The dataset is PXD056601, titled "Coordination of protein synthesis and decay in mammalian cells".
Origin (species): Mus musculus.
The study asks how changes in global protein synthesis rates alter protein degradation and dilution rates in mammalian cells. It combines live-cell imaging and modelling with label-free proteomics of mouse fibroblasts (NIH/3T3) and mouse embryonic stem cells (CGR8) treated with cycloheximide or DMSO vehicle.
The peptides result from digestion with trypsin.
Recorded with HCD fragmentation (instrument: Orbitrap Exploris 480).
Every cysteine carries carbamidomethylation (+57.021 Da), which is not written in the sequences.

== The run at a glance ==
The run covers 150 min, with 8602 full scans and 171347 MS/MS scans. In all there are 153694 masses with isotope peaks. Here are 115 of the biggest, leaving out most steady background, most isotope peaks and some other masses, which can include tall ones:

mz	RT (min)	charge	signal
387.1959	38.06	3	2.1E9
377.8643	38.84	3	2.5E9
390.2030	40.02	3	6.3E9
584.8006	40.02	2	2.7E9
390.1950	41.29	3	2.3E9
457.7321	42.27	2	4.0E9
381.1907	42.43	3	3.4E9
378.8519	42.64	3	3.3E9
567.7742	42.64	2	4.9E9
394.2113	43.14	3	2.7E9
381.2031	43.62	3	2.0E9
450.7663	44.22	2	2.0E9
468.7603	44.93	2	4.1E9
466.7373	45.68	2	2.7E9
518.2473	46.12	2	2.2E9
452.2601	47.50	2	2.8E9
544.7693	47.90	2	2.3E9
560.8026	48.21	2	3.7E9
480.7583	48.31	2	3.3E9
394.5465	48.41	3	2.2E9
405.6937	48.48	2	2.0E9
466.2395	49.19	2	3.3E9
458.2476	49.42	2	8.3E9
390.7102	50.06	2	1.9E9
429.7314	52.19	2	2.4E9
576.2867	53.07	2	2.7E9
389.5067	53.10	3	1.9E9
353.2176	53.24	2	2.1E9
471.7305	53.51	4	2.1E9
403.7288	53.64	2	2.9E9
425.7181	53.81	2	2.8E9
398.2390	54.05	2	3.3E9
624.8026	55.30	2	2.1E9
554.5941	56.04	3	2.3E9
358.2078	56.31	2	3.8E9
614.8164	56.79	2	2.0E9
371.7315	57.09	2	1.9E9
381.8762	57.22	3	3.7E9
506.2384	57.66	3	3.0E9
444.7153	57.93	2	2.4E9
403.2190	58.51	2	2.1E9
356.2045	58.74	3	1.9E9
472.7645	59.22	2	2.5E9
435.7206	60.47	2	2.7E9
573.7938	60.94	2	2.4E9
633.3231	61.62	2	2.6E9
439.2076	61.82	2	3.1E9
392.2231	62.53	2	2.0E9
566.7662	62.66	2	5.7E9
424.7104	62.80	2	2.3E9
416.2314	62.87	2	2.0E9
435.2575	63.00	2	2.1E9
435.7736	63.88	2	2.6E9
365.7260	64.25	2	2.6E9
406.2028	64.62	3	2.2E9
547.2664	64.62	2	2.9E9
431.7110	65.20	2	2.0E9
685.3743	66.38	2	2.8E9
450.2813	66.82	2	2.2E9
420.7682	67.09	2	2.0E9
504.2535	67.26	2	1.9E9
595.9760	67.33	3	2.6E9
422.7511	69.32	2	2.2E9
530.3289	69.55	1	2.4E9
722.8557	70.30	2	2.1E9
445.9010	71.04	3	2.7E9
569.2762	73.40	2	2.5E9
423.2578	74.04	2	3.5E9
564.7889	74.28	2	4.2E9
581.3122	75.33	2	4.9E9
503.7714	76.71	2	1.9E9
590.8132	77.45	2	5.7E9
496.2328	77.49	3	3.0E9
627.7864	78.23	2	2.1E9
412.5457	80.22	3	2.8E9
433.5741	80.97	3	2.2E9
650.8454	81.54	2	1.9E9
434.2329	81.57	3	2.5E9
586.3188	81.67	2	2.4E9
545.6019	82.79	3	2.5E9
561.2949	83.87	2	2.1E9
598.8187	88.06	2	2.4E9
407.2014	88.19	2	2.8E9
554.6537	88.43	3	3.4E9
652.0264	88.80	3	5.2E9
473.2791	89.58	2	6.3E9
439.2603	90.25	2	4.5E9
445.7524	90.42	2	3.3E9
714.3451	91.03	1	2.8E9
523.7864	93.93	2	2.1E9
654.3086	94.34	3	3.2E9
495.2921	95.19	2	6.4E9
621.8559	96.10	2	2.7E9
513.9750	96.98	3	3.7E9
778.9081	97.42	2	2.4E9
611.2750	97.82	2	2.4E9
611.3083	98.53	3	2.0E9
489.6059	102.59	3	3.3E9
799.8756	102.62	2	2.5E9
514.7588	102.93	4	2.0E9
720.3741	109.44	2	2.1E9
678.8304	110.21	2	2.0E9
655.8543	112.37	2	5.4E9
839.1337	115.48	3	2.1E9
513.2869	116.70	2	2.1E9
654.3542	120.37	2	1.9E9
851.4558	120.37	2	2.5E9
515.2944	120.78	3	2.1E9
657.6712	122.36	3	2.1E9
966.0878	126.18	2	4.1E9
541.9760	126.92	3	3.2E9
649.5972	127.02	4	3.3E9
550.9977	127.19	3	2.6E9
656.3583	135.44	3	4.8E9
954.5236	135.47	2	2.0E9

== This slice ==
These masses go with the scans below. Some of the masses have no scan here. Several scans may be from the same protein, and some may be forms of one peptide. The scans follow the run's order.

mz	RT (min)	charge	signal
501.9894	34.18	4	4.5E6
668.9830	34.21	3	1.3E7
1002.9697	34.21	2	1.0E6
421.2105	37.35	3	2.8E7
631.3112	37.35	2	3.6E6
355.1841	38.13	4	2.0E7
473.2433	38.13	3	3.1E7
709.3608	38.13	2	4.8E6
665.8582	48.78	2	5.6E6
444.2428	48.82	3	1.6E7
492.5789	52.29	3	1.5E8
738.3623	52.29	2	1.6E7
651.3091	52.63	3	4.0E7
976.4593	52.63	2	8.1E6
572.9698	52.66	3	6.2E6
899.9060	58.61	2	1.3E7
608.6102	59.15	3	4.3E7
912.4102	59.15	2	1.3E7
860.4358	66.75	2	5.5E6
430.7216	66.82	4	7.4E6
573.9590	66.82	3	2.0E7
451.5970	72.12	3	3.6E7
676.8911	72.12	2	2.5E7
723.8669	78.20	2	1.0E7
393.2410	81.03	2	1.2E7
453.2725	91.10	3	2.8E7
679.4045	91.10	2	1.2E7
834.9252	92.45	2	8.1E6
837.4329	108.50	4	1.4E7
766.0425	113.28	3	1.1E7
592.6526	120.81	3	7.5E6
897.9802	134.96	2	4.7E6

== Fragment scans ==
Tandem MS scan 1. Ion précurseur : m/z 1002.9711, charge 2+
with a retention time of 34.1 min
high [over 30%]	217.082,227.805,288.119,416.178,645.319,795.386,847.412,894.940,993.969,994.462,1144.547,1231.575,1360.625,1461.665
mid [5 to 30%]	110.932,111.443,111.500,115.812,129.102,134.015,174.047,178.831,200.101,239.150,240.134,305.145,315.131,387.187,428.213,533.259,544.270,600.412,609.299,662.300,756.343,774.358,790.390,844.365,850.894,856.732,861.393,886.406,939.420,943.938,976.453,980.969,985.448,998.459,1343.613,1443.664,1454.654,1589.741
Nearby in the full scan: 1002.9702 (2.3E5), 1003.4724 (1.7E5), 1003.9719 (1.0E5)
Top candidate: TDAQKTESPAEGKEQEEK (confidence 0.99)
Source protein: Matrin-3 (Matr3, Q8K310)
Labelled peaks:
y1-H2O 129.10
int(AQ) 200.10
b2 217.08
b3 288.12
int(DAQ) 315.13
y3-H2O 387.19
b4 416.18
y4 533.26
b5 544.27
b6 645.32
y5 662.30
b7-H2O 756.34
b7 774.36
y6 790.39
y14++ 795.39
b8-NH3 844.37
y7 847.41
y15-NH3++ 850.89
b8 861.39
y16-NH3++ 886.41
y16++ 894.94
y17-NH3++ 943.94
y8 976.45
precursor-H2O++ 993.97
precursor-NH3++ 994.46
y10 1144.55
y11 1231.58
y12-NH3 1343.61
y12 1360.63
y13-H2O 1443.66
b14-H2O 1454.65
y13 1461.67
y14 1589.74

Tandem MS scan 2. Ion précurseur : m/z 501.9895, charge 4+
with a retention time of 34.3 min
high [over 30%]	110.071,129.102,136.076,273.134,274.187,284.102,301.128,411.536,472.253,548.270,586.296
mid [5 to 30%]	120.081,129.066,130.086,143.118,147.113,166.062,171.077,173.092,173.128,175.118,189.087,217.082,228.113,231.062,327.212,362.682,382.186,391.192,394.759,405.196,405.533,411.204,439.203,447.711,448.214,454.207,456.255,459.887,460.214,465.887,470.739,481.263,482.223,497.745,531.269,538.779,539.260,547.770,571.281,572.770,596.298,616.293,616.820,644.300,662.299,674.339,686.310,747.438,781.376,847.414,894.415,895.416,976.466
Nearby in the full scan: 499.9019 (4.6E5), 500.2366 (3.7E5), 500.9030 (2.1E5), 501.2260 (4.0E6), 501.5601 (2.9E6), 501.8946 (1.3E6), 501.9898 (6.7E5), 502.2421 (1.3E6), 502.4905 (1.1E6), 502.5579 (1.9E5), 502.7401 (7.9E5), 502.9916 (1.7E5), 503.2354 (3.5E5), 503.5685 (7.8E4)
Same neutral mass as scan 1, at another charge and at about the same time. Shared peaks include that scan's b2, y5, y7 and y8.
Top candidate: TDAQKTESPAEGKEQEEK (confidence 0.99)
Source protein: Matrin-3 (Matr3, Q8K310)
Labelled peaks:
y1-H2O 129.10
y1-NH3 130.09
y1 147.11
a2 189.09
b2 217.08
y10+++ 382.19
y3 405.20
y11+++ 411.20
y12+++ 454.21
y10++ 572.77
y11++ 616.29
y5-H2O 644.30
y5 662.30
y7 847.41
y8 976.47

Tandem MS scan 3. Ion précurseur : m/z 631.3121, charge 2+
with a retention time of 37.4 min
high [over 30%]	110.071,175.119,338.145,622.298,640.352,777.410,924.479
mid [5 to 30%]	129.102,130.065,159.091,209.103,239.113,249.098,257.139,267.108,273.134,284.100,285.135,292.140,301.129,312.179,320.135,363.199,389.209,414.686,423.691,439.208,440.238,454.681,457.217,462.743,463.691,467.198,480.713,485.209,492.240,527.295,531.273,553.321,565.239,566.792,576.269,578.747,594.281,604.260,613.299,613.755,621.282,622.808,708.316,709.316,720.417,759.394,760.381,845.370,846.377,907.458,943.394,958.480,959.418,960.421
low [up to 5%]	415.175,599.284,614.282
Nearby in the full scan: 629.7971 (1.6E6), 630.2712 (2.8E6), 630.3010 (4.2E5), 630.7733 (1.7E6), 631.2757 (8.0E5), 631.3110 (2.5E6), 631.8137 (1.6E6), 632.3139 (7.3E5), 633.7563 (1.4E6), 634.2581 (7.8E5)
Top candidate: EAHFHSLQHR (confidence 0.99)
Source protein: VCP nuclear cofactor family member 1 (Vcf1, A2A6P4)
Labelled peaks:
immonium H 110.07
y1 175.12
int(AH) 209.10
int(HF-CO) 257.14
int(HF) 285.14
y2 312.18
b3-H2O 320.14
b3 338.15
y6++ 389.21
y3 440.24
a4 457.22
y7++ 462.74
b4 485.21
y8++ 531.27
y4 553.32
y9++ 566.79
b5-H2O 604.26
y5 640.35
y6-H2O 759.39
y6-NH3 760.38
y6 777.41
y7-NH3 907.46
y7 924.48
Likely co-fragmented peptide: NWNHSEETSR, 2+, precursor 630.27. Ions: b2 301.13, y3 363.20, b3 415.18, y4 492.24, y5 621.28, y6 708.32, y7 845.37, y8 959.42

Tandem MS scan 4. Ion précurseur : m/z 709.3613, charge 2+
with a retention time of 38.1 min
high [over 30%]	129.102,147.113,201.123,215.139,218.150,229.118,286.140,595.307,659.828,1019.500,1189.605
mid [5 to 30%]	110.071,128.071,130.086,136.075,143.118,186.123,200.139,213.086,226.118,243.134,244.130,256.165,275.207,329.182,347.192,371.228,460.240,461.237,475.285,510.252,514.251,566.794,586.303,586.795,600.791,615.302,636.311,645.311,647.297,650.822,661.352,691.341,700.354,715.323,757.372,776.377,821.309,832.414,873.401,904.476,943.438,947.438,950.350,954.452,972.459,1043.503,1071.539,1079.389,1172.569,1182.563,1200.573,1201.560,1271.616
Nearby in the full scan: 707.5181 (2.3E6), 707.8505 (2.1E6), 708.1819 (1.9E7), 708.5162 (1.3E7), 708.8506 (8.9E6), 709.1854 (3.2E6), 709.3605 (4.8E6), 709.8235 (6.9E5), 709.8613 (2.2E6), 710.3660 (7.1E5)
Top candidate: VEGLDKDGEKEAK (confidence 0.99)
Source protein: Alpha-2-macroglobulin receptor-associated protein (Lrpap1, P55302)
Labelled peaks:
y1-H2O 129.10
y1-NH3 130.09
y1 147.11
y2-H2O 200.14
a2 201.12
y2 218.15
b2 229.12
int(DK) 244.13
b3 286.14
y3-H2O 329.18
y3 347.19
y4 475.29
y9++ 510.25
b5 514.25
y10++ 566.79
y11-H2O++ 586.30
y11-NH3++ 586.80
y11++ 595.31
b11++ 600.79
b12++ 636.31
y12-H2O++ 650.82
y12++ 659.83
y6 661.35
precursor-H2O++ 700.35
b7 757.37
y7 776.38
y8 904.48
b9 943.44
y9 1019.50
b10 1071.54
y11-NH3 1172.57
b11-H2O 1182.56
y11 1189.61
b11 1200.57
b12 1271.62
Likely co-fragmented peptide: KGTGDCSDEEVDGKADGADAK, 3+, precursor 708.97. Ions: b2 186.12, y5 461.24, y7 647.30, b8 821.31, y9 832.41, y10 947.44, b9 950.35, b10 1079.39

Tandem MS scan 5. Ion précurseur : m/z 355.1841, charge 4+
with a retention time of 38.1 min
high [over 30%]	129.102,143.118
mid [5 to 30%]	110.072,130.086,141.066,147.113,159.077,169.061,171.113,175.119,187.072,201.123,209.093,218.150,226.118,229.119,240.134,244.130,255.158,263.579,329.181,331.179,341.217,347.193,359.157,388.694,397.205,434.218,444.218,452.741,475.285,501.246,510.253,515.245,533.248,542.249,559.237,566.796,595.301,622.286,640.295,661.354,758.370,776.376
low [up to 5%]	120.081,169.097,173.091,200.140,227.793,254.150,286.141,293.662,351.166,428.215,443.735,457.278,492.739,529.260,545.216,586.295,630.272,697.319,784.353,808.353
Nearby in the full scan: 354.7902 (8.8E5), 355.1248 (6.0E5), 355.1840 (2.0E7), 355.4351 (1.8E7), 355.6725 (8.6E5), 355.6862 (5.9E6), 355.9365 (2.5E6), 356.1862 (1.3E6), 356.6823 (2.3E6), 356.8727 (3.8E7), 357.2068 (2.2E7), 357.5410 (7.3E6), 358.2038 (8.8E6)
Same neutral mass as scan 4, at another charge and at about the same time. The peaks in common include scan 4's y2, y3, y4, y6, y7, y9++, y10++ and y11++.
Top candidate: VEGLDKDGEKEAK (confidence 0.99)
Source protein: Alpha-2-macroglobulin receptor-associated protein (Lrpap1, P55302)
Labelled peaks:
y1-H2O 129.10
y1-NH3 130.09
int(GL-CO) 143.12
y1 147.11
int(EG-CO) 159.08
int(EG-H2O) 169.06
int(GL) 171.11
int(EG) 187.07
y2-H2O 200.14
a2 201.12
y2 218.15
b2 229.12
int(DK) 244.13
b3 286.14
y5-H2O++ 293.66
y3-H2O 329.18
y6++ 331.18
y3 347.19
int(DKD) 359.16
y7++ 388.69
y11+++ 397.21
y8-H2O++ 443.74
y8++ 452.74
y4-H2O 457.28
y4 475.29
y9-H2O++ 501.25
y9++ 510.25
y10++ 566.80
y11-H2O++ 586.30
y11++ 595.30
y6 661.35
y7-H2O 758.37
y7 776.38

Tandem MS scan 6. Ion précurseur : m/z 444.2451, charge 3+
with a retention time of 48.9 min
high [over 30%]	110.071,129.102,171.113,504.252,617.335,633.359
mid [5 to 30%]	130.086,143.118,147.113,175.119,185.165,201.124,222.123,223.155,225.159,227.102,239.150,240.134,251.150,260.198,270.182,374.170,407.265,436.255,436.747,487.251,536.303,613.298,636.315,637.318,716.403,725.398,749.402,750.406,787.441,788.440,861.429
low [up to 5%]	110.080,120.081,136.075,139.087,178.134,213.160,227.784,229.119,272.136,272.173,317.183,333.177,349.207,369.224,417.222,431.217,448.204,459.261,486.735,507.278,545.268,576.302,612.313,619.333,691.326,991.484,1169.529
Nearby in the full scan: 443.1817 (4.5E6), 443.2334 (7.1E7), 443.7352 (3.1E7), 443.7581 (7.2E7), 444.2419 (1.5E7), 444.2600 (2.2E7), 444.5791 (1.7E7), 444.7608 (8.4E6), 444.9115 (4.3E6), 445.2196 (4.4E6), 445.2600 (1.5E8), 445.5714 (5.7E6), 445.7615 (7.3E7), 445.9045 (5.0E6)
Top candidate: LKVEGLDKDGEK (confidence 0.90)
Source protein: Alpha-2-macroglobulin receptor-associated protein (Lrpap1, P55302)
Labelled peaks:
y1-H2O 129.10
y1-NH3 130.09
y1 147.11
b2-NH3 225.16
y3 333.18
y8++ 431.22
y4 448.20
y9-H2O++ 486.74
y10++ 545.27
y5 576.30
y6 691.33
y8 861.43
Likely co-fragmented peptide: VAVLSQNR, 2+, precursor 443.76. Ions: b2 171.11, y1 175.12, b3 270.18, y3 417.22, y4 504.25, y5 617.34, y6 716.40, y7 787.44

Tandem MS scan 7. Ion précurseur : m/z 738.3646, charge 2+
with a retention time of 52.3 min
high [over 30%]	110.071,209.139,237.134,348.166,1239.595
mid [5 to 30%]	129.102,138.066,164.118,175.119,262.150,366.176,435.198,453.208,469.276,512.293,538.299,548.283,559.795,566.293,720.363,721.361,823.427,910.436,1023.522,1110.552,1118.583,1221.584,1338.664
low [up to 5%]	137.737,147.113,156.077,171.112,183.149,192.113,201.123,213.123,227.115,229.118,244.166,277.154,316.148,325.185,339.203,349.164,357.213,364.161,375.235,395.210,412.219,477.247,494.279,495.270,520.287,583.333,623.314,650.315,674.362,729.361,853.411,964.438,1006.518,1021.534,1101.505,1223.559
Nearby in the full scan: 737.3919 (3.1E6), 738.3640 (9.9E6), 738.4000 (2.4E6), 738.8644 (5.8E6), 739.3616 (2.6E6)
Top candidate: HVESIGDPEHISR (confidence 0.99)
Source protein: Alpha-2-macroglobulin receptor-associated protein (Lrpap1, P55302)
Labelled peaks:
immonium H 110.07
int(IG) 171.11
y1 175.12
int(SI) 201.12
a2 209.14
int(VE) 229.12
b2 237.13
y2 262.15
int(VES) 316.15
b3-H2O 348.17
int(PEH) 364.16
b3 366.18
y3 375.24
b4-H2O 435.20
b4 453.21
int(PEHI) 477.25
y4-H2O 494.28
y4-NH3 495.27
y4 512.29
a5 538.30
b5-H2O 548.28
b5 566.29
b6 623.31
y6-NH3 721.36
precursor-H2O++ 729.36
y7 853.41
y8 910.44
b9 964.44
y9 1023.52
y10 1110.55
y11-H2O 1221.58
y11 1239.60
y12 1338.66

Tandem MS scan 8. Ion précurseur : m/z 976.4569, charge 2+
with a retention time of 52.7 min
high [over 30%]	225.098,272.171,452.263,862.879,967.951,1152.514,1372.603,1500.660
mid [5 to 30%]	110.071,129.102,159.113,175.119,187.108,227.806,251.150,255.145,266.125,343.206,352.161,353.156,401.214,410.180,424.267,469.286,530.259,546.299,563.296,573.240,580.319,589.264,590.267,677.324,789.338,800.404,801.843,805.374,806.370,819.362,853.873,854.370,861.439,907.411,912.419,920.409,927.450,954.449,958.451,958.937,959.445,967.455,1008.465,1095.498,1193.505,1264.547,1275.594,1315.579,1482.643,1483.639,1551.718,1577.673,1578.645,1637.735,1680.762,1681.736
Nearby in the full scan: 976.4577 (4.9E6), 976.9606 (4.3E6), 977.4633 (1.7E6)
Top candidate: KVSHQGYGSTTEFEEPR (confidence 0.99)
Source protein: Alpha-2-macroglobulin receptor-associated protein (Lrpap1, P55302)
Labelled peaks:
immonium H 110.07
int(VS-CO) 159.11
y1 175.12
int(VS) 187.11
int(SH) 225.10
y2-NH3 255.15
int(HQ) 266.13
y2 272.17
int(SHQ) 353.16
y3 401.21
int(SHQG) 410.18
a4 424.27
b4 452.26
y4 530.26
b5-NH3 563.30
b5 580.32
y5 677.32
y6-NH3 789.34
b7 800.40
y6 806.37
y14++ 819.36
y15-H2O++ 853.87
y15-NH3++ 854.37
y15++ 862.88
y7 907.41
y16++ 912.42
precursor-H2O++ 967.46
precursor-NH3++ 967.95
y8 1008.47
y9 1095.50
y10 1152.51
b12 1275.59
y11 1315.58
y12 1372.60
y13-H2O 1482.64
y13-NH3 1483.64
y13 1500.66
b14 1551.72
y14 1637.74
b15 1680.76

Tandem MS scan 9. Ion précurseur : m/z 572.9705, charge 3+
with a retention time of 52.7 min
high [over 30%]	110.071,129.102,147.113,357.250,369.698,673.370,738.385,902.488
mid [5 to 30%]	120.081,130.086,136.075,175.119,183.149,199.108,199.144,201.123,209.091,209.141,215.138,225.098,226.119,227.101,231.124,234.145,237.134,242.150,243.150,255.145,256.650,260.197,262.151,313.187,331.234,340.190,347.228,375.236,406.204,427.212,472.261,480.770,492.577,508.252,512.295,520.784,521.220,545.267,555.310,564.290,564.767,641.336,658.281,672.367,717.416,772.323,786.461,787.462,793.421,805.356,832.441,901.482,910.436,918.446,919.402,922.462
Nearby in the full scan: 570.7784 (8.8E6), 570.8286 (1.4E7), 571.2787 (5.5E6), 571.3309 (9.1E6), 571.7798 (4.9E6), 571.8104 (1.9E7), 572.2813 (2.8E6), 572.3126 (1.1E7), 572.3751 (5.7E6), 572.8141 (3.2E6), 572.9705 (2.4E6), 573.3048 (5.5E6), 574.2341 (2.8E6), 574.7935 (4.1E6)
Relative to scan 7, this peptide measures about 241.18 Da heavier. The peaks in common include scan 7's y1, y2, y3, y4 and y8.
Top candidate: LKHVESIGDPEHISR (confidence 0.99)
Source protein: Alpha-2-macroglobulin receptor-associated protein (Lrpap1, P55302)
Labelled peaks:
immonium H 110.07
y1 175.12
y4++ 256.65
y2 262.15
y6++ 369.70
y3 375.24
y7++ 427.21
y13+++ 492.58
y4 512.30
y5 641.34
y6 738.39
y8 910.44

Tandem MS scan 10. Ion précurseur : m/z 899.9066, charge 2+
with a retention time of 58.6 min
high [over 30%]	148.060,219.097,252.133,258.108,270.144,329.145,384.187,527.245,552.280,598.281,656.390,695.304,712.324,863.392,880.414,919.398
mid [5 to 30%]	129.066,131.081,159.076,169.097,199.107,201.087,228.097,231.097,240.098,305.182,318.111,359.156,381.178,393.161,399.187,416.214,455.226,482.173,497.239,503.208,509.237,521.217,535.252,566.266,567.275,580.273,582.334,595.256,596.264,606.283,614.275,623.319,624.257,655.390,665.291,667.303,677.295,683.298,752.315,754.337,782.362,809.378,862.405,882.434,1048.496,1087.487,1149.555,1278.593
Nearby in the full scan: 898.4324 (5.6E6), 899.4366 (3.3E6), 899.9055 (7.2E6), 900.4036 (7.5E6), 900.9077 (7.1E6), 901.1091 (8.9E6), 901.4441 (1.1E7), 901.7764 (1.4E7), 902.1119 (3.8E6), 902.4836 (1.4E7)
Top candidate: AGEAPTANPAPATEQSSAE (confidence 0.75); something else (confidence 0.25)
Labelled peaks:
b2 129.07
int(SA-CO) 131.08
y1 148.06
int(SA) 159.08
int(AP) 169.10
int(PT) 199.11
y2-H2O 201.09
y2 219.10
int(TE) 231.10
b3-H2O 240.10
int(APT-H2O) 252.13
b3 258.11
int(APT) 270.14
b4 329.15
int(TEQ) 359.16
int(PTAN) 384.19
y4 393.16
int(EAPT) 399.19
y5-H2O 503.21
b6-H2O 509.24
y5 521.22
b6 527.25
int(PTANPA) 552.28
int(PAPATE) 567.28
b7-H2O 580.27
b7 598.28
int(PATEQS) 614.28
b8-NH3 695.30
b8 712.32
b9 809.38
b10-H2O 862.41
b10-NH3 863.39
b10 880.41
y9 919.40
b12 1048.50
y11 1087.49
b13 1149.56
b14 1278.59

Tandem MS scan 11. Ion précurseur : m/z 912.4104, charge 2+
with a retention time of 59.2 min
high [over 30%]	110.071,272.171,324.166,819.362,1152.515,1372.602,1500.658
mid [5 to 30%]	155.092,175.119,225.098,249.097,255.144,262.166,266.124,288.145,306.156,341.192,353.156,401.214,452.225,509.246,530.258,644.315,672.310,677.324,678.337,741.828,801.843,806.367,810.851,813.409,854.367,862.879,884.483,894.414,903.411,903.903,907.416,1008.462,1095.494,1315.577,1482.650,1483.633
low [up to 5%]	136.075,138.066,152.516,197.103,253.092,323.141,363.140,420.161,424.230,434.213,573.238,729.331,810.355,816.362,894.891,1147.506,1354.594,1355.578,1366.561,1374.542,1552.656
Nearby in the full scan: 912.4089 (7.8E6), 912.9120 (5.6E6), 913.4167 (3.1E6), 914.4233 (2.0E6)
Compared with scan 8, the neutral mass is about 128.09 Da lighter. The peaks in common include scan 8's y8, y9, y10, y11, y12, y13, y14++ and y15++. Moved by the same mass: scan 8's b4 to 324.17 (b3 here), b5 to 452.23 (b4 here), b7 to 672.31 (b6 here), b12 to 1147.51 (b11 here), b15 to 1552.66 (b14 here).
Top candidate: VSHQGYGSTTEFEEPR (confidence 0.99)
Source protein: Alpha-2-macroglobulin receptor-associated protein (Lrpap1, P55302)
Labelled peaks:
immonium H 110.07
immonium Y 136.08
y1 175.12
int(SH-CO) 197.10
int(SH) 225.10
y2-NH3 255.14
int(HQ) 266.12
y2 272.17
b3-H2O 306.16
b3 324.17
int(SHQ) 353.16
y3 401.21
a4 424.23
b4-H2O 434.21
b4 452.23
b5 509.25
y4 530.26
a6 644.32
b6 672.31
y5 677.32
b7 729.33
y13-H2O++ 741.83
y6 806.37
y14-H2O++ 810.36
y14-NH3++ 810.85
b8 816.36
y14++ 819.36
y15-NH3++ 854.37
y15++ 862.88
precursor-H2O++ 903.41
precursor-NH3++ 903.90
y7 907.42
y8 1008.46
y9 1095.49
b11 1147.51
y10 1152.52
y11 1315.58
y12-H2O 1354.59
y12-NH3 1355.58
y12 1372.60
y13-H2O 1482.65
y13-NH3 1483.63
y13 1500.66
b14 1552.66

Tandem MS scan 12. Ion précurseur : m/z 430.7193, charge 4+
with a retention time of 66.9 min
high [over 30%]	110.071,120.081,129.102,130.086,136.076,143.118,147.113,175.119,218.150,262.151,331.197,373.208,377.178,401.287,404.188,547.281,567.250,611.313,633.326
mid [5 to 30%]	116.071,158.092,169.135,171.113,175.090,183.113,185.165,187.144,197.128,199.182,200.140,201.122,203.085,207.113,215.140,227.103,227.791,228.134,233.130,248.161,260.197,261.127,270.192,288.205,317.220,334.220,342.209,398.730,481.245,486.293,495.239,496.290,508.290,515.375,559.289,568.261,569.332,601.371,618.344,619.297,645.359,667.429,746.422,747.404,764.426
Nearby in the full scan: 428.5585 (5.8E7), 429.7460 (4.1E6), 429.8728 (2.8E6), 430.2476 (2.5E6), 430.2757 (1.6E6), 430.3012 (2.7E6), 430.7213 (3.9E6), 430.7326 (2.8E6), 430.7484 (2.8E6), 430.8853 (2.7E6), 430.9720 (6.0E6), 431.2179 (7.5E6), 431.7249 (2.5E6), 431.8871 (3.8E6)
Top candidate: STHSGKIDYIAGLDSR (confidence 0.90)
Source protein: Adenine phosphoribosyltransferase (Aprt, P08030)
Labelled peaks:
immonium H 110.07
immonium Y 136.08
y1-NH3 158.09
y1 175.12
y2 262.15
y3 377.18
b9++ 495.24
y5 547.28

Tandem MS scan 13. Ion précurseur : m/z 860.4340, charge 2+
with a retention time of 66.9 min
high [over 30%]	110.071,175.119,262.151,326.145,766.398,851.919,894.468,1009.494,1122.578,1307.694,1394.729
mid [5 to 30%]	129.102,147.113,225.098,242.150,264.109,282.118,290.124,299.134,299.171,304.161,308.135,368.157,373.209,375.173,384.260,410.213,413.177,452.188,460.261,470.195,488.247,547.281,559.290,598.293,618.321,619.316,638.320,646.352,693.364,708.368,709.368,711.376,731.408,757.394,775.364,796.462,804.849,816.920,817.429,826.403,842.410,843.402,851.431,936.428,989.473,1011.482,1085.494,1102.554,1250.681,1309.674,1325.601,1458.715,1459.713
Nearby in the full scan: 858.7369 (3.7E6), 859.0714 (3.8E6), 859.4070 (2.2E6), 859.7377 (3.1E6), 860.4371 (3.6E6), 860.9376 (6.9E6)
The same neutral mass as scan 12, at another charge and at about the same time. Recurring here: that scan's y1, y2 and y5.
Top candidate: STHSGKIDYIAGLDSR (confidence 0.99)
Source protein: Adenine phosphoribosyltransferase (Aprt, P08030)
Labelled peaks:
immonium H 110.07
y1 175.12
int(HS) 225.10
int(IAG) 242.15
y2 262.15
int(HSG-H2O) 264.11
int(HSG) 282.12
b3-H2O 308.14
b3 326.15
int(HSGK) 410.21
b4 413.18
b5-H2O 452.19
b5 470.20
y5 547.28
b6 598.29
y6 618.32
b7-H2O 693.36
b7 711.38
y7 731.41
y14-H2O++ 757.39
y14++ 766.40
y15++ 816.92
y15++ 13C 817.43
b8 826.40
precursor-H2O++ 851.43
precursor-NH3++ 851.92
y8 894.47
b9 989.47
y9 1009.49
b10 1102.55
y10 1122.58
y11 1250.68
y12 1307.69
y13 1394.73
b14 1458.72
b14 13C 1459.71

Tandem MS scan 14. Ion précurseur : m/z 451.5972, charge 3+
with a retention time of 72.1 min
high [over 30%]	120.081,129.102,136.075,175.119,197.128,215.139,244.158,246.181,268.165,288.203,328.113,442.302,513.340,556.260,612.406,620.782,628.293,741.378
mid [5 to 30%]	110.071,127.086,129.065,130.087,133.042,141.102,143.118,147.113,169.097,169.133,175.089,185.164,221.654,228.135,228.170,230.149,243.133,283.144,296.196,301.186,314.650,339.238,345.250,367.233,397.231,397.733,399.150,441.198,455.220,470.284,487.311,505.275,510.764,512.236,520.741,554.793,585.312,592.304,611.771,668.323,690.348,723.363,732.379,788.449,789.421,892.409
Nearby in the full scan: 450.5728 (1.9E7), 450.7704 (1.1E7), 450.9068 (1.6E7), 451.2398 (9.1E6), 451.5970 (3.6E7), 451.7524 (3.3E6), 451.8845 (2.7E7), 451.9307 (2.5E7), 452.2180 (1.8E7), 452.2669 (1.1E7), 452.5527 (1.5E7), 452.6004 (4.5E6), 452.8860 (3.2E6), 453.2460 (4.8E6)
Top candidate: TKAPDDLVAPVVK (confidence 0.99)
Source protein: U4/U6 small nuclear ribonucleoprotein Prp4 (Prpf4, Q9DAW6)
Labelled peaks:
y1-H2O 129.10
y1-NH3 130.09
y1 147.11
y4++ 221.65
y2-H2O 228.17
b2 230.15
y2 246.18
int(VAP) 268.17
int(PVV) 296.20
b3 301.19
b6++ 314.65
int(PDD) 328.11
y3 345.25
int(VAPV) 367.23
int(APDD) 399.15
int(PDDL) 441.20
y4 442.30
y5 513.34
y6 612.41
b6 628.29
b7-H2O 723.36
b7 741.38

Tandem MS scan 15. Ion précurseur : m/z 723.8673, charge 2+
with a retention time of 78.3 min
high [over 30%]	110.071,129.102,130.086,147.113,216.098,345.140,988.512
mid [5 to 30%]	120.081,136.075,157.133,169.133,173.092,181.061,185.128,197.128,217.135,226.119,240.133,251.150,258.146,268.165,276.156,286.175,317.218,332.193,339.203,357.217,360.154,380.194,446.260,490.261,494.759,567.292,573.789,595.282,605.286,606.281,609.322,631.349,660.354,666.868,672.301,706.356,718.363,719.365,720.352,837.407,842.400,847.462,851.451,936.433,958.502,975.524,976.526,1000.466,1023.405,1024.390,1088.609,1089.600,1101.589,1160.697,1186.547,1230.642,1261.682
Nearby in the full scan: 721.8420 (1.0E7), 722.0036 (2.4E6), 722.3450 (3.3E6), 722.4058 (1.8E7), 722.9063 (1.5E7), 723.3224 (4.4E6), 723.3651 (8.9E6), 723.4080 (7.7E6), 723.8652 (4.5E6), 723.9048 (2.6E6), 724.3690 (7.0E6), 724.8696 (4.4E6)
Top candidate: no reliable match

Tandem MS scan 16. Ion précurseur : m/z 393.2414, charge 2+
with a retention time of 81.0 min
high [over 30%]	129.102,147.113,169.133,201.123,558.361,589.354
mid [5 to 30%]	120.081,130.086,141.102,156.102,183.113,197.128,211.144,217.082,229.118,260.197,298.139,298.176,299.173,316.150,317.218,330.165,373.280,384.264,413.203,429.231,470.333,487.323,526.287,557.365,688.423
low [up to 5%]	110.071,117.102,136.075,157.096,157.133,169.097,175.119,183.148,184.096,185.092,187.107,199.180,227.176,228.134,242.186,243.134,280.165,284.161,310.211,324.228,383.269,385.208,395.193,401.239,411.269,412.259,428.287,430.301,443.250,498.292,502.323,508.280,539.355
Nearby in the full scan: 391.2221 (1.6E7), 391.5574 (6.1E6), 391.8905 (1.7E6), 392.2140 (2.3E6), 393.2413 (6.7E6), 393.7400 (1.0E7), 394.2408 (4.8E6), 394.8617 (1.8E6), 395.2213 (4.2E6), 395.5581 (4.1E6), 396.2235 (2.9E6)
Top candidate: DISPLLK (confidence 0.95)
Source protein: Adenine phosphoribosyltransferase (Aprt, P08030) (or a close relative)
Labelled peaks:
y1-H2O 129.10
y1-NH3 130.09
y1 147.11
int(SP-CO) 157.10
int(PL-CO) 183.15
int(SP) 185.09
int(LL-CO) 199.18
a2 201.12
int(PL) 211.14
int(LL) 227.18
b2 229.12
y2-H2O 242.19
y2 260.20
int(ISP-H2O) 280.17
b3-H2O 298.14
int(ISP) 298.18
b3 316.15
int(PLL) 324.23
y3 373.28
a4 385.21
b4-H2O 395.19
b4 413.20
y4 470.33
a5 498.29
b5-H2O 508.28
b5 526.29
y5-H2O 539.36
y5 557.37

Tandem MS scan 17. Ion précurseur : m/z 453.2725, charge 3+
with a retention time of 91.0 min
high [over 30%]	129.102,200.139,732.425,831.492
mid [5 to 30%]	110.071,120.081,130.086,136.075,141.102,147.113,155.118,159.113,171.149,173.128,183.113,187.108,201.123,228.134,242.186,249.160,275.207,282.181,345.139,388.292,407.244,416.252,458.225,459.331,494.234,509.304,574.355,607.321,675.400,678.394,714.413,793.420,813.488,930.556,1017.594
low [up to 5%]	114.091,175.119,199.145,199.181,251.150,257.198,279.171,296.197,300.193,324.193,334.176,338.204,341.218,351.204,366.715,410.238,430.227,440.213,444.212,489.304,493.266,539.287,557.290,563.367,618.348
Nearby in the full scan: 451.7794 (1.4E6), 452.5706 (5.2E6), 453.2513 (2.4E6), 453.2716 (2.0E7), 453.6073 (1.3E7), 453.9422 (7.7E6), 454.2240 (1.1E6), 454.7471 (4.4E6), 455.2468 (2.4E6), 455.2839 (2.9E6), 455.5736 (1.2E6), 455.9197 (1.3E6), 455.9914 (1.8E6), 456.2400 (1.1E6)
Top candidate: NILSVVGTDALKK (confidence 0.99)
Source protein: U4/U6 small nuclear ribonucleoprotein Prp4 (Prpf4, Q9DAW6)
Labelled peaks:
y1-H2O 129.10
y1-NH3 130.09
y1 147.11
int(SV-CO) 159.11
int(VV-CO) 171.15
int(LS-CO) 173.13
int(LS-H2O) 183.11
int(SV) 187.11
int(VV) 199.15
a2 200.14
int(LS) 201.12
b2 228.13
int(LK) 242.19
y2-H2O 257.20
y2 275.21
y5-NH3++ 279.17
int(LSV-H2O) 282.18
int(LSV) 300.19
b3-NH3 324.19
y6++ 338.20
b3 341.22
int(GTDA) 345.14
y7++ 366.72
y3 388.29
y8-H2O++ 407.24
b4-H2O 410.24
y8++ 416.25
y4 459.33
y10++ 509.30
y5 574.36
y6 675.40
y7-H2O 714.41
y7 732.43
y8-H2O 813.49
y8 831.49
y9 930.56
y10 1017.59
Likely co-fragmented peptide: HLQDLMEGLTAK, 3+, precursor 452.57. Ions: b2 251.15, y5 489.30, b4 494.23, b5 607.32, y6 618.35

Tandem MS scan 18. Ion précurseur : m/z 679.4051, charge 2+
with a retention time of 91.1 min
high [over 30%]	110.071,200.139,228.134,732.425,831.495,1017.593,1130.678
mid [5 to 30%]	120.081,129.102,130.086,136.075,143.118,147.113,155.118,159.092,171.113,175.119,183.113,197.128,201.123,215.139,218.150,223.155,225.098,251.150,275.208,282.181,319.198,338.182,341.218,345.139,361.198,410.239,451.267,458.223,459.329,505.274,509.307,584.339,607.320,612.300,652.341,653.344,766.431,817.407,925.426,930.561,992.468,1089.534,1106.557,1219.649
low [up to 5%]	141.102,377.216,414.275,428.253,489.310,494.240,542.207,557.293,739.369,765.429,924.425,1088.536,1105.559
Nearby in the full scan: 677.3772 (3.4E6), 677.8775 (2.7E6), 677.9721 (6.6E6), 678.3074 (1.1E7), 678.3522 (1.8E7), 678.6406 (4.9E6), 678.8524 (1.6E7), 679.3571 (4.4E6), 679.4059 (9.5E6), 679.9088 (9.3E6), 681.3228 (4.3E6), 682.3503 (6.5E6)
Same neutral mass as scan 17, at another charge and at about the same time. The peaks in common include that scan's b3, y1, y2, y4, y7, y8, y9 and y10.
Top candidate: NILSVVGTDALKK (confidence 0.99)
Source protein: U4/U6 small nuclear ribonucleoprotein Prp4 (Prpf4, Q9DAW6)
Labelled peaks:
y1-H2O 129.10
y1-NH3 130.09
y1 147.11
int(LS-H2O) 183.11
a2 200.14
int(LS) 201.12
b2 228.13
y2 275.21
b3 341.22
int(GTDA) 345.14
b4-H2O 410.24
b4 428.25
y4 459.33
y7 732.43
y8 831.50
y9 930.56
y10 1017.59
y11 1130.68
Likely co-fragmented peptide: HLQDLMEGLTAK, 2+, precursor 678.35. Ions: y2 218.15, b2 251.15, y3 319.20, b5 607.32, b8 924.43, y10 1105.56

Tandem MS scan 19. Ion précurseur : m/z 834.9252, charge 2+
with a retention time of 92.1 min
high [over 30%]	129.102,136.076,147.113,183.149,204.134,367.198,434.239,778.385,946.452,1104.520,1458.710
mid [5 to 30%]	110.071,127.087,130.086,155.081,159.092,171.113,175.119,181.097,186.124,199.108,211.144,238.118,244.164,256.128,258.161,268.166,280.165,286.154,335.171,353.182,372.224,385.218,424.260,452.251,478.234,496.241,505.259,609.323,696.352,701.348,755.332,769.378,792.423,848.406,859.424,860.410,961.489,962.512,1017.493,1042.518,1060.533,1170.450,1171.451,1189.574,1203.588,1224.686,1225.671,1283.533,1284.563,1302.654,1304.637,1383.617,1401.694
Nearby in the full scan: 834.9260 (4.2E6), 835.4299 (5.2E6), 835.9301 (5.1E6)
Top candidate: LPGPTVSASYSLEYGK (confidence 0.99)
Source protein: Adenine phosphoribosyltransferase (Aprt, P08030)
Labelled peaks:
int(PG-CO) 127.09
y1-H2O 129.10
y1-NH3 130.09
immonium Y 136.08
y1 147.11
int(PG) 155.08
int(PT-CO) 171.11
int(PT-H2O) 181.10
a2 183.15
y2-H2O 186.12
int(PT) 199.11
y2 204.13
b2 211.14
int(GPT-H2O) 238.12
int(GPT) 256.13
b3 268.17
int(PGPT) 353.18
y3 367.20
int(PGPTV) 452.25
y4-H2O 478.23
y4 496.24
y5 609.32
y6 696.35
y13++ 701.35
y15-H2O++ 769.38
y15++ 778.39
b9-H2O 792.42
y7 859.42
y8 946.45
y9 1017.49
b11-H2O 1042.52
b11 1060.53
y10 1104.52
y11 1203.59
b13 1302.65
y12 1304.64
y13 1401.69
y14 1458.71

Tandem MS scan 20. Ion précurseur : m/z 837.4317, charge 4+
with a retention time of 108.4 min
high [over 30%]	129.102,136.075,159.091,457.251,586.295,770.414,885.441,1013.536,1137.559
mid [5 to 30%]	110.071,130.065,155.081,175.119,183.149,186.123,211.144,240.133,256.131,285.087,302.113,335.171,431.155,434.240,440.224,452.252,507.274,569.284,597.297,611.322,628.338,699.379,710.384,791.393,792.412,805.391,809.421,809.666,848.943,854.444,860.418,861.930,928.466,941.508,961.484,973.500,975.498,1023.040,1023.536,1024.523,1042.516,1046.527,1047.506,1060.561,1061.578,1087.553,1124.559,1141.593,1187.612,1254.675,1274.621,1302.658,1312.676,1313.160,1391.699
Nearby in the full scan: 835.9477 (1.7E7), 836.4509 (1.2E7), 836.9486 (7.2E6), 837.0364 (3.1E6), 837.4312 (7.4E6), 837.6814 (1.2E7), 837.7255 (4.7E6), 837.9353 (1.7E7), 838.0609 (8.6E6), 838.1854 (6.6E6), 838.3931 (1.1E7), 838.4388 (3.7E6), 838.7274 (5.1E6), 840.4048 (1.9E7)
Top candidate: LPGPTVSASYSLEYGKAELEIQKDALEPGQR (confidence 0.99)
Source protein: Adenine phosphoribosyltransferase (Aprt, P08030)
Labelled peaks:
immonium Y 136.08
int(PG) 155.08
y1 175.12
a2 183.15
int(GK) 186.12
b2 211.14
int(GPT) 256.13
y4-NH3 440.22
int(PGPTV) 452.25
y4 457.25
y9++ 507.27
y5 586.30
y6 699.38
y7 770.41
y15++ 848.94
y8 885.44
y17++ 941.51
b10 973.50
y9 1013.54
y18++ 1023.04
y18++ 13C 1023.54
b11-H2O 1042.52
y19++ 1087.55
y10-NH3 1124.56
y10 1141.59
y21++ 1187.61
y11 1254.68
b13 1302.66
y23++ 1312.68
y25++ 1391.70
Likely co-fragmented peptide: WDEMNILATYHPADKDYGLMK, 3+, precursor 837.73. Ions: b2 302.11, b3 431.16, y5 611.32, y7 854.44, y10 1137.56, y11 1274.62

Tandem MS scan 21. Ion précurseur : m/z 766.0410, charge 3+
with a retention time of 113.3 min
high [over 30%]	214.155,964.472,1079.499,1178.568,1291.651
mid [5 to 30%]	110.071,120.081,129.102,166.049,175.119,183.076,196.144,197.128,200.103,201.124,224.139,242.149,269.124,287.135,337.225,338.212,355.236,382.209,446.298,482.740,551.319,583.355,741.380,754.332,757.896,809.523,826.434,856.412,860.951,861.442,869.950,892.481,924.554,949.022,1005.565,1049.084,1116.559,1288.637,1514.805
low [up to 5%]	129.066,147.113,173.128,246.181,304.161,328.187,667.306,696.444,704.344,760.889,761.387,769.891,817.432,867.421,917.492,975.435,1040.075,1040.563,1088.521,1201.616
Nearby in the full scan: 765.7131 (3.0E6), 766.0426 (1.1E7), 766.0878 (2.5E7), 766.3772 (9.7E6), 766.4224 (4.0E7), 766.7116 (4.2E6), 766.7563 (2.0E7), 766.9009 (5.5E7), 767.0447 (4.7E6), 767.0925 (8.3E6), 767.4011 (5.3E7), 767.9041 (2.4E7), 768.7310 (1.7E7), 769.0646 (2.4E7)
Top candidate: KYDVDTLDMVFLDHWKDR (confidence 0.60); something else (confidence 0.40)
Source protein: Catechol O-methyltransferase (Comt, O88587), if the peptide is right
Labelled peaks:
immonium H 110.07
immonium F 120.08
y1 175.12
y5 741.38
y6 856.41
y8 1116.56
Likely co-fragmented peptide: QIIVDPLSFSEER, 2+, precursor 766.90. Ions: b2 242.15, y2 304.16, b3 355.24, y5 667.31, y6 754.33, y7 867.42, y8 964.47, y9 1079.50, y10 1178.57, y11 1291.65

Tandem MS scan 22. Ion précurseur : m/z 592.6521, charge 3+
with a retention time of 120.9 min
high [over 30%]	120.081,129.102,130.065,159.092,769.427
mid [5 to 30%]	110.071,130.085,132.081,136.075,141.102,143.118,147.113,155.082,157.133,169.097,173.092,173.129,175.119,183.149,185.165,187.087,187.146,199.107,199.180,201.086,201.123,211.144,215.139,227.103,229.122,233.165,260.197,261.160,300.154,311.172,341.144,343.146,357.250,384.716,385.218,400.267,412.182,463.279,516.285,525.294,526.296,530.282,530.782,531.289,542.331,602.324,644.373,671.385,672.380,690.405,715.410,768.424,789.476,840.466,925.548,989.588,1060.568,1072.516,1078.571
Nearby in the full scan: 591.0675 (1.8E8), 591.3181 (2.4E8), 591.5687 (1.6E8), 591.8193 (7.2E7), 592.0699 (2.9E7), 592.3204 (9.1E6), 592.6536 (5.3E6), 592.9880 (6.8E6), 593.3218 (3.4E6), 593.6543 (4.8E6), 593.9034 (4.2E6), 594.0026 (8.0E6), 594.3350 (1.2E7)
Top candidate: AEVVECVSLVELTSLK (confidence 0.90)
Source protein: Adenine phosphoribosyltransferase (Aprt, P08030)
Labelled peaks:
y1-H2O 129.10
y1-NH3 130.09
y1 147.11
a2 173.09
b2 201.09
y2 260.20
b3 300.15
y6 690.41
y7 789.48
y9 989.59

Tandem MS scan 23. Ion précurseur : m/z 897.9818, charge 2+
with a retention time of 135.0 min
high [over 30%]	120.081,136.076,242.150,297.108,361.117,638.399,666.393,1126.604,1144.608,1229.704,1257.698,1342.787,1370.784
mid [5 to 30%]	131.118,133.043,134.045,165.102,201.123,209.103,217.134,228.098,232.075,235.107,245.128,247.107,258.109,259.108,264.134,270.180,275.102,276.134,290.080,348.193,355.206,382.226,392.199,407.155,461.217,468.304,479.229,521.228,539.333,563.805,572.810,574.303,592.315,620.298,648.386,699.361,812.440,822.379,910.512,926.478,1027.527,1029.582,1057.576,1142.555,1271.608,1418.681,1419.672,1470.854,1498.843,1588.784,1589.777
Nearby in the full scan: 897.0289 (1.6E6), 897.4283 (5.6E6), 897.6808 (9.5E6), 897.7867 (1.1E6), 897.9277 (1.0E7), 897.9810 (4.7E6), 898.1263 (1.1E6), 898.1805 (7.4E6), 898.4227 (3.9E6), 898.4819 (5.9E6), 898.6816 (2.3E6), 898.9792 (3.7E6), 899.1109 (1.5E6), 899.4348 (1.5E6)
Top candidate: ERLGPIPFFSLLQYD (confidence 0.90)
Source protein: Adenine phosphoribosyltransferase (Aprt, P08030)
Labelled peaks:
immonium F 120.08
y1 134.05
immonium Y 136.08
int(SL) 201.12
int(PF-CO) 217.13
int(FS) 235.11
int(LQ) 242.15
int(PF) 245.13
y2 297.11
int(FSL) 348.19
b7++ 382.23
int(PFF) 392.20
y3-H2O 407.16
int(PFFS) 479.23
y4-NH3 521.23
b10-H2O++ 563.81
b10++ 572.81
int(PFFSL) 592.32
a6 638.40
b6-H2O 648.39
b6 666.39
b8 910.51
a9 1029.58
b9 1057.58
b10-H2O 1126.60
b10 1144.61
a11 1229.70
b11 1257.70
a12 1342.79
b12 1370.78
a13 1470.85
b13 1498.84
Likely co-fragmented peptide: FQSSAVMALQEACEAYLVGLFEDTNLCAIHAK, 4+, precursor 897.43. Ions: b2 276.13, y3 355.21, y5 539.33, y6 699.36, y7 812.44, b8 822.38, y9 1027.53, y10 1142.56, y11 1271.61, y14 1588.78

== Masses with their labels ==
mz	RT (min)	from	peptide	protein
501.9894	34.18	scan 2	TDAQKTESPAEGKEQEEK	Matr3
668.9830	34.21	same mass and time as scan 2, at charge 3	TDAQKTESPAEGKEQEEK	Matr3
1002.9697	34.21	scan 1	TDAQKTESPAEGKEQEEK	Matr3
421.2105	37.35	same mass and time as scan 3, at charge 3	EAHFHSLQHR	Vcf1
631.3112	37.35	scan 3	EAHFHSLQHR	Vcf1
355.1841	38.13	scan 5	VEGLDKDGEKEAK	Lrpap1
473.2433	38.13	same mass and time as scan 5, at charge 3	VEGLDKDGEKEAK	Lrpap1
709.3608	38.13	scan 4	VEGLDKDGEKEAK	Lrpap1
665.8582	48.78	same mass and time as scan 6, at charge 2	LKVEGLDKDGEK	Lrpap1
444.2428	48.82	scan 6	LKVEGLDKDGEK	Lrpap1
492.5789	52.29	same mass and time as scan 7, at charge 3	HVESIGDPEHISR	Lrpap1
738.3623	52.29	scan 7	HVESIGDPEHISR	Lrpap1
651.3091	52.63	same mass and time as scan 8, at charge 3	KVSHQGYGSTTEFEEPR	Lrpap1
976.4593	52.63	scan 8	KVSHQGYGSTTEFEEPR	Lrpap1
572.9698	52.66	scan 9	LKHVESIGDPEHISR	Lrpap1
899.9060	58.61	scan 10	AGEAPTANPAPATEQSSAE (uncertain)	-
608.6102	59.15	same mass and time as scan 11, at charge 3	VSHQGYGSTTEFEEPR	Lrpap1
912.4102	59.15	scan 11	VSHQGYGSTTEFEEPR	Lrpap1
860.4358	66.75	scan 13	STHSGKIDYIAGLDSR	Aprt
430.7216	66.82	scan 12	STHSGKIDYIAGLDSR	Aprt
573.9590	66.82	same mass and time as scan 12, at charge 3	STHSGKIDYIAGLDSR	Aprt
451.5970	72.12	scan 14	TKAPDDLVAPVVK	Prpf4
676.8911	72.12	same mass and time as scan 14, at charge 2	TKAPDDLVAPVVK	Prpf4
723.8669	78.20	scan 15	not assigned	-
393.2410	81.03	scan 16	DISPLLK	Aprt (or a close relative)
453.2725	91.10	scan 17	NILSVVGTDALKK	Prpf4
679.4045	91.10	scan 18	NILSVVGTDALKK	Prpf4
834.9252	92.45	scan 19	LPGPTVSASYSLEYGK	Aprt
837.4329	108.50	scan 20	LPGPTVSASYSLEYGKAELEIQKDALEPGQR	Aprt
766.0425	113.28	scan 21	KYDVDTLDMVFLDHWKDR (uncertain)	Comt, if the peptide is right
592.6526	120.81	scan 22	AEVVECVSLVELTSLK	Aprt
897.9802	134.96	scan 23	ERLGPIPFFSLLQYD	Aprt

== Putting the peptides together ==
- Scans 4, 5, 6, 7, 8, 9 and 11: 6 peptides of Alpha-2-macroglobulin receptor-associated protein (Lrpap1, P55302). These scans cover residues 99-113, 243-259 and 308-322 of its 360 residues.
- Scans 12, 13, 16, 19, 20, 22 and 23: 6 peptides of Adenine phosphoribosyltransferase (Aprt, P08030). These scans cover residues 28-34, 52-67, 92-122, 148-163 and 166-180 of its 180 residues. 1 of the peptides could also come from a close relative.
- Scans 14, 17 and 18: 2 peptides of U4/U6 small nuclear ribonucleoprotein Prp4 (Prpf4, Q9DAW6). These scans cover residues 13-25 and 134-146 of its 521 residues.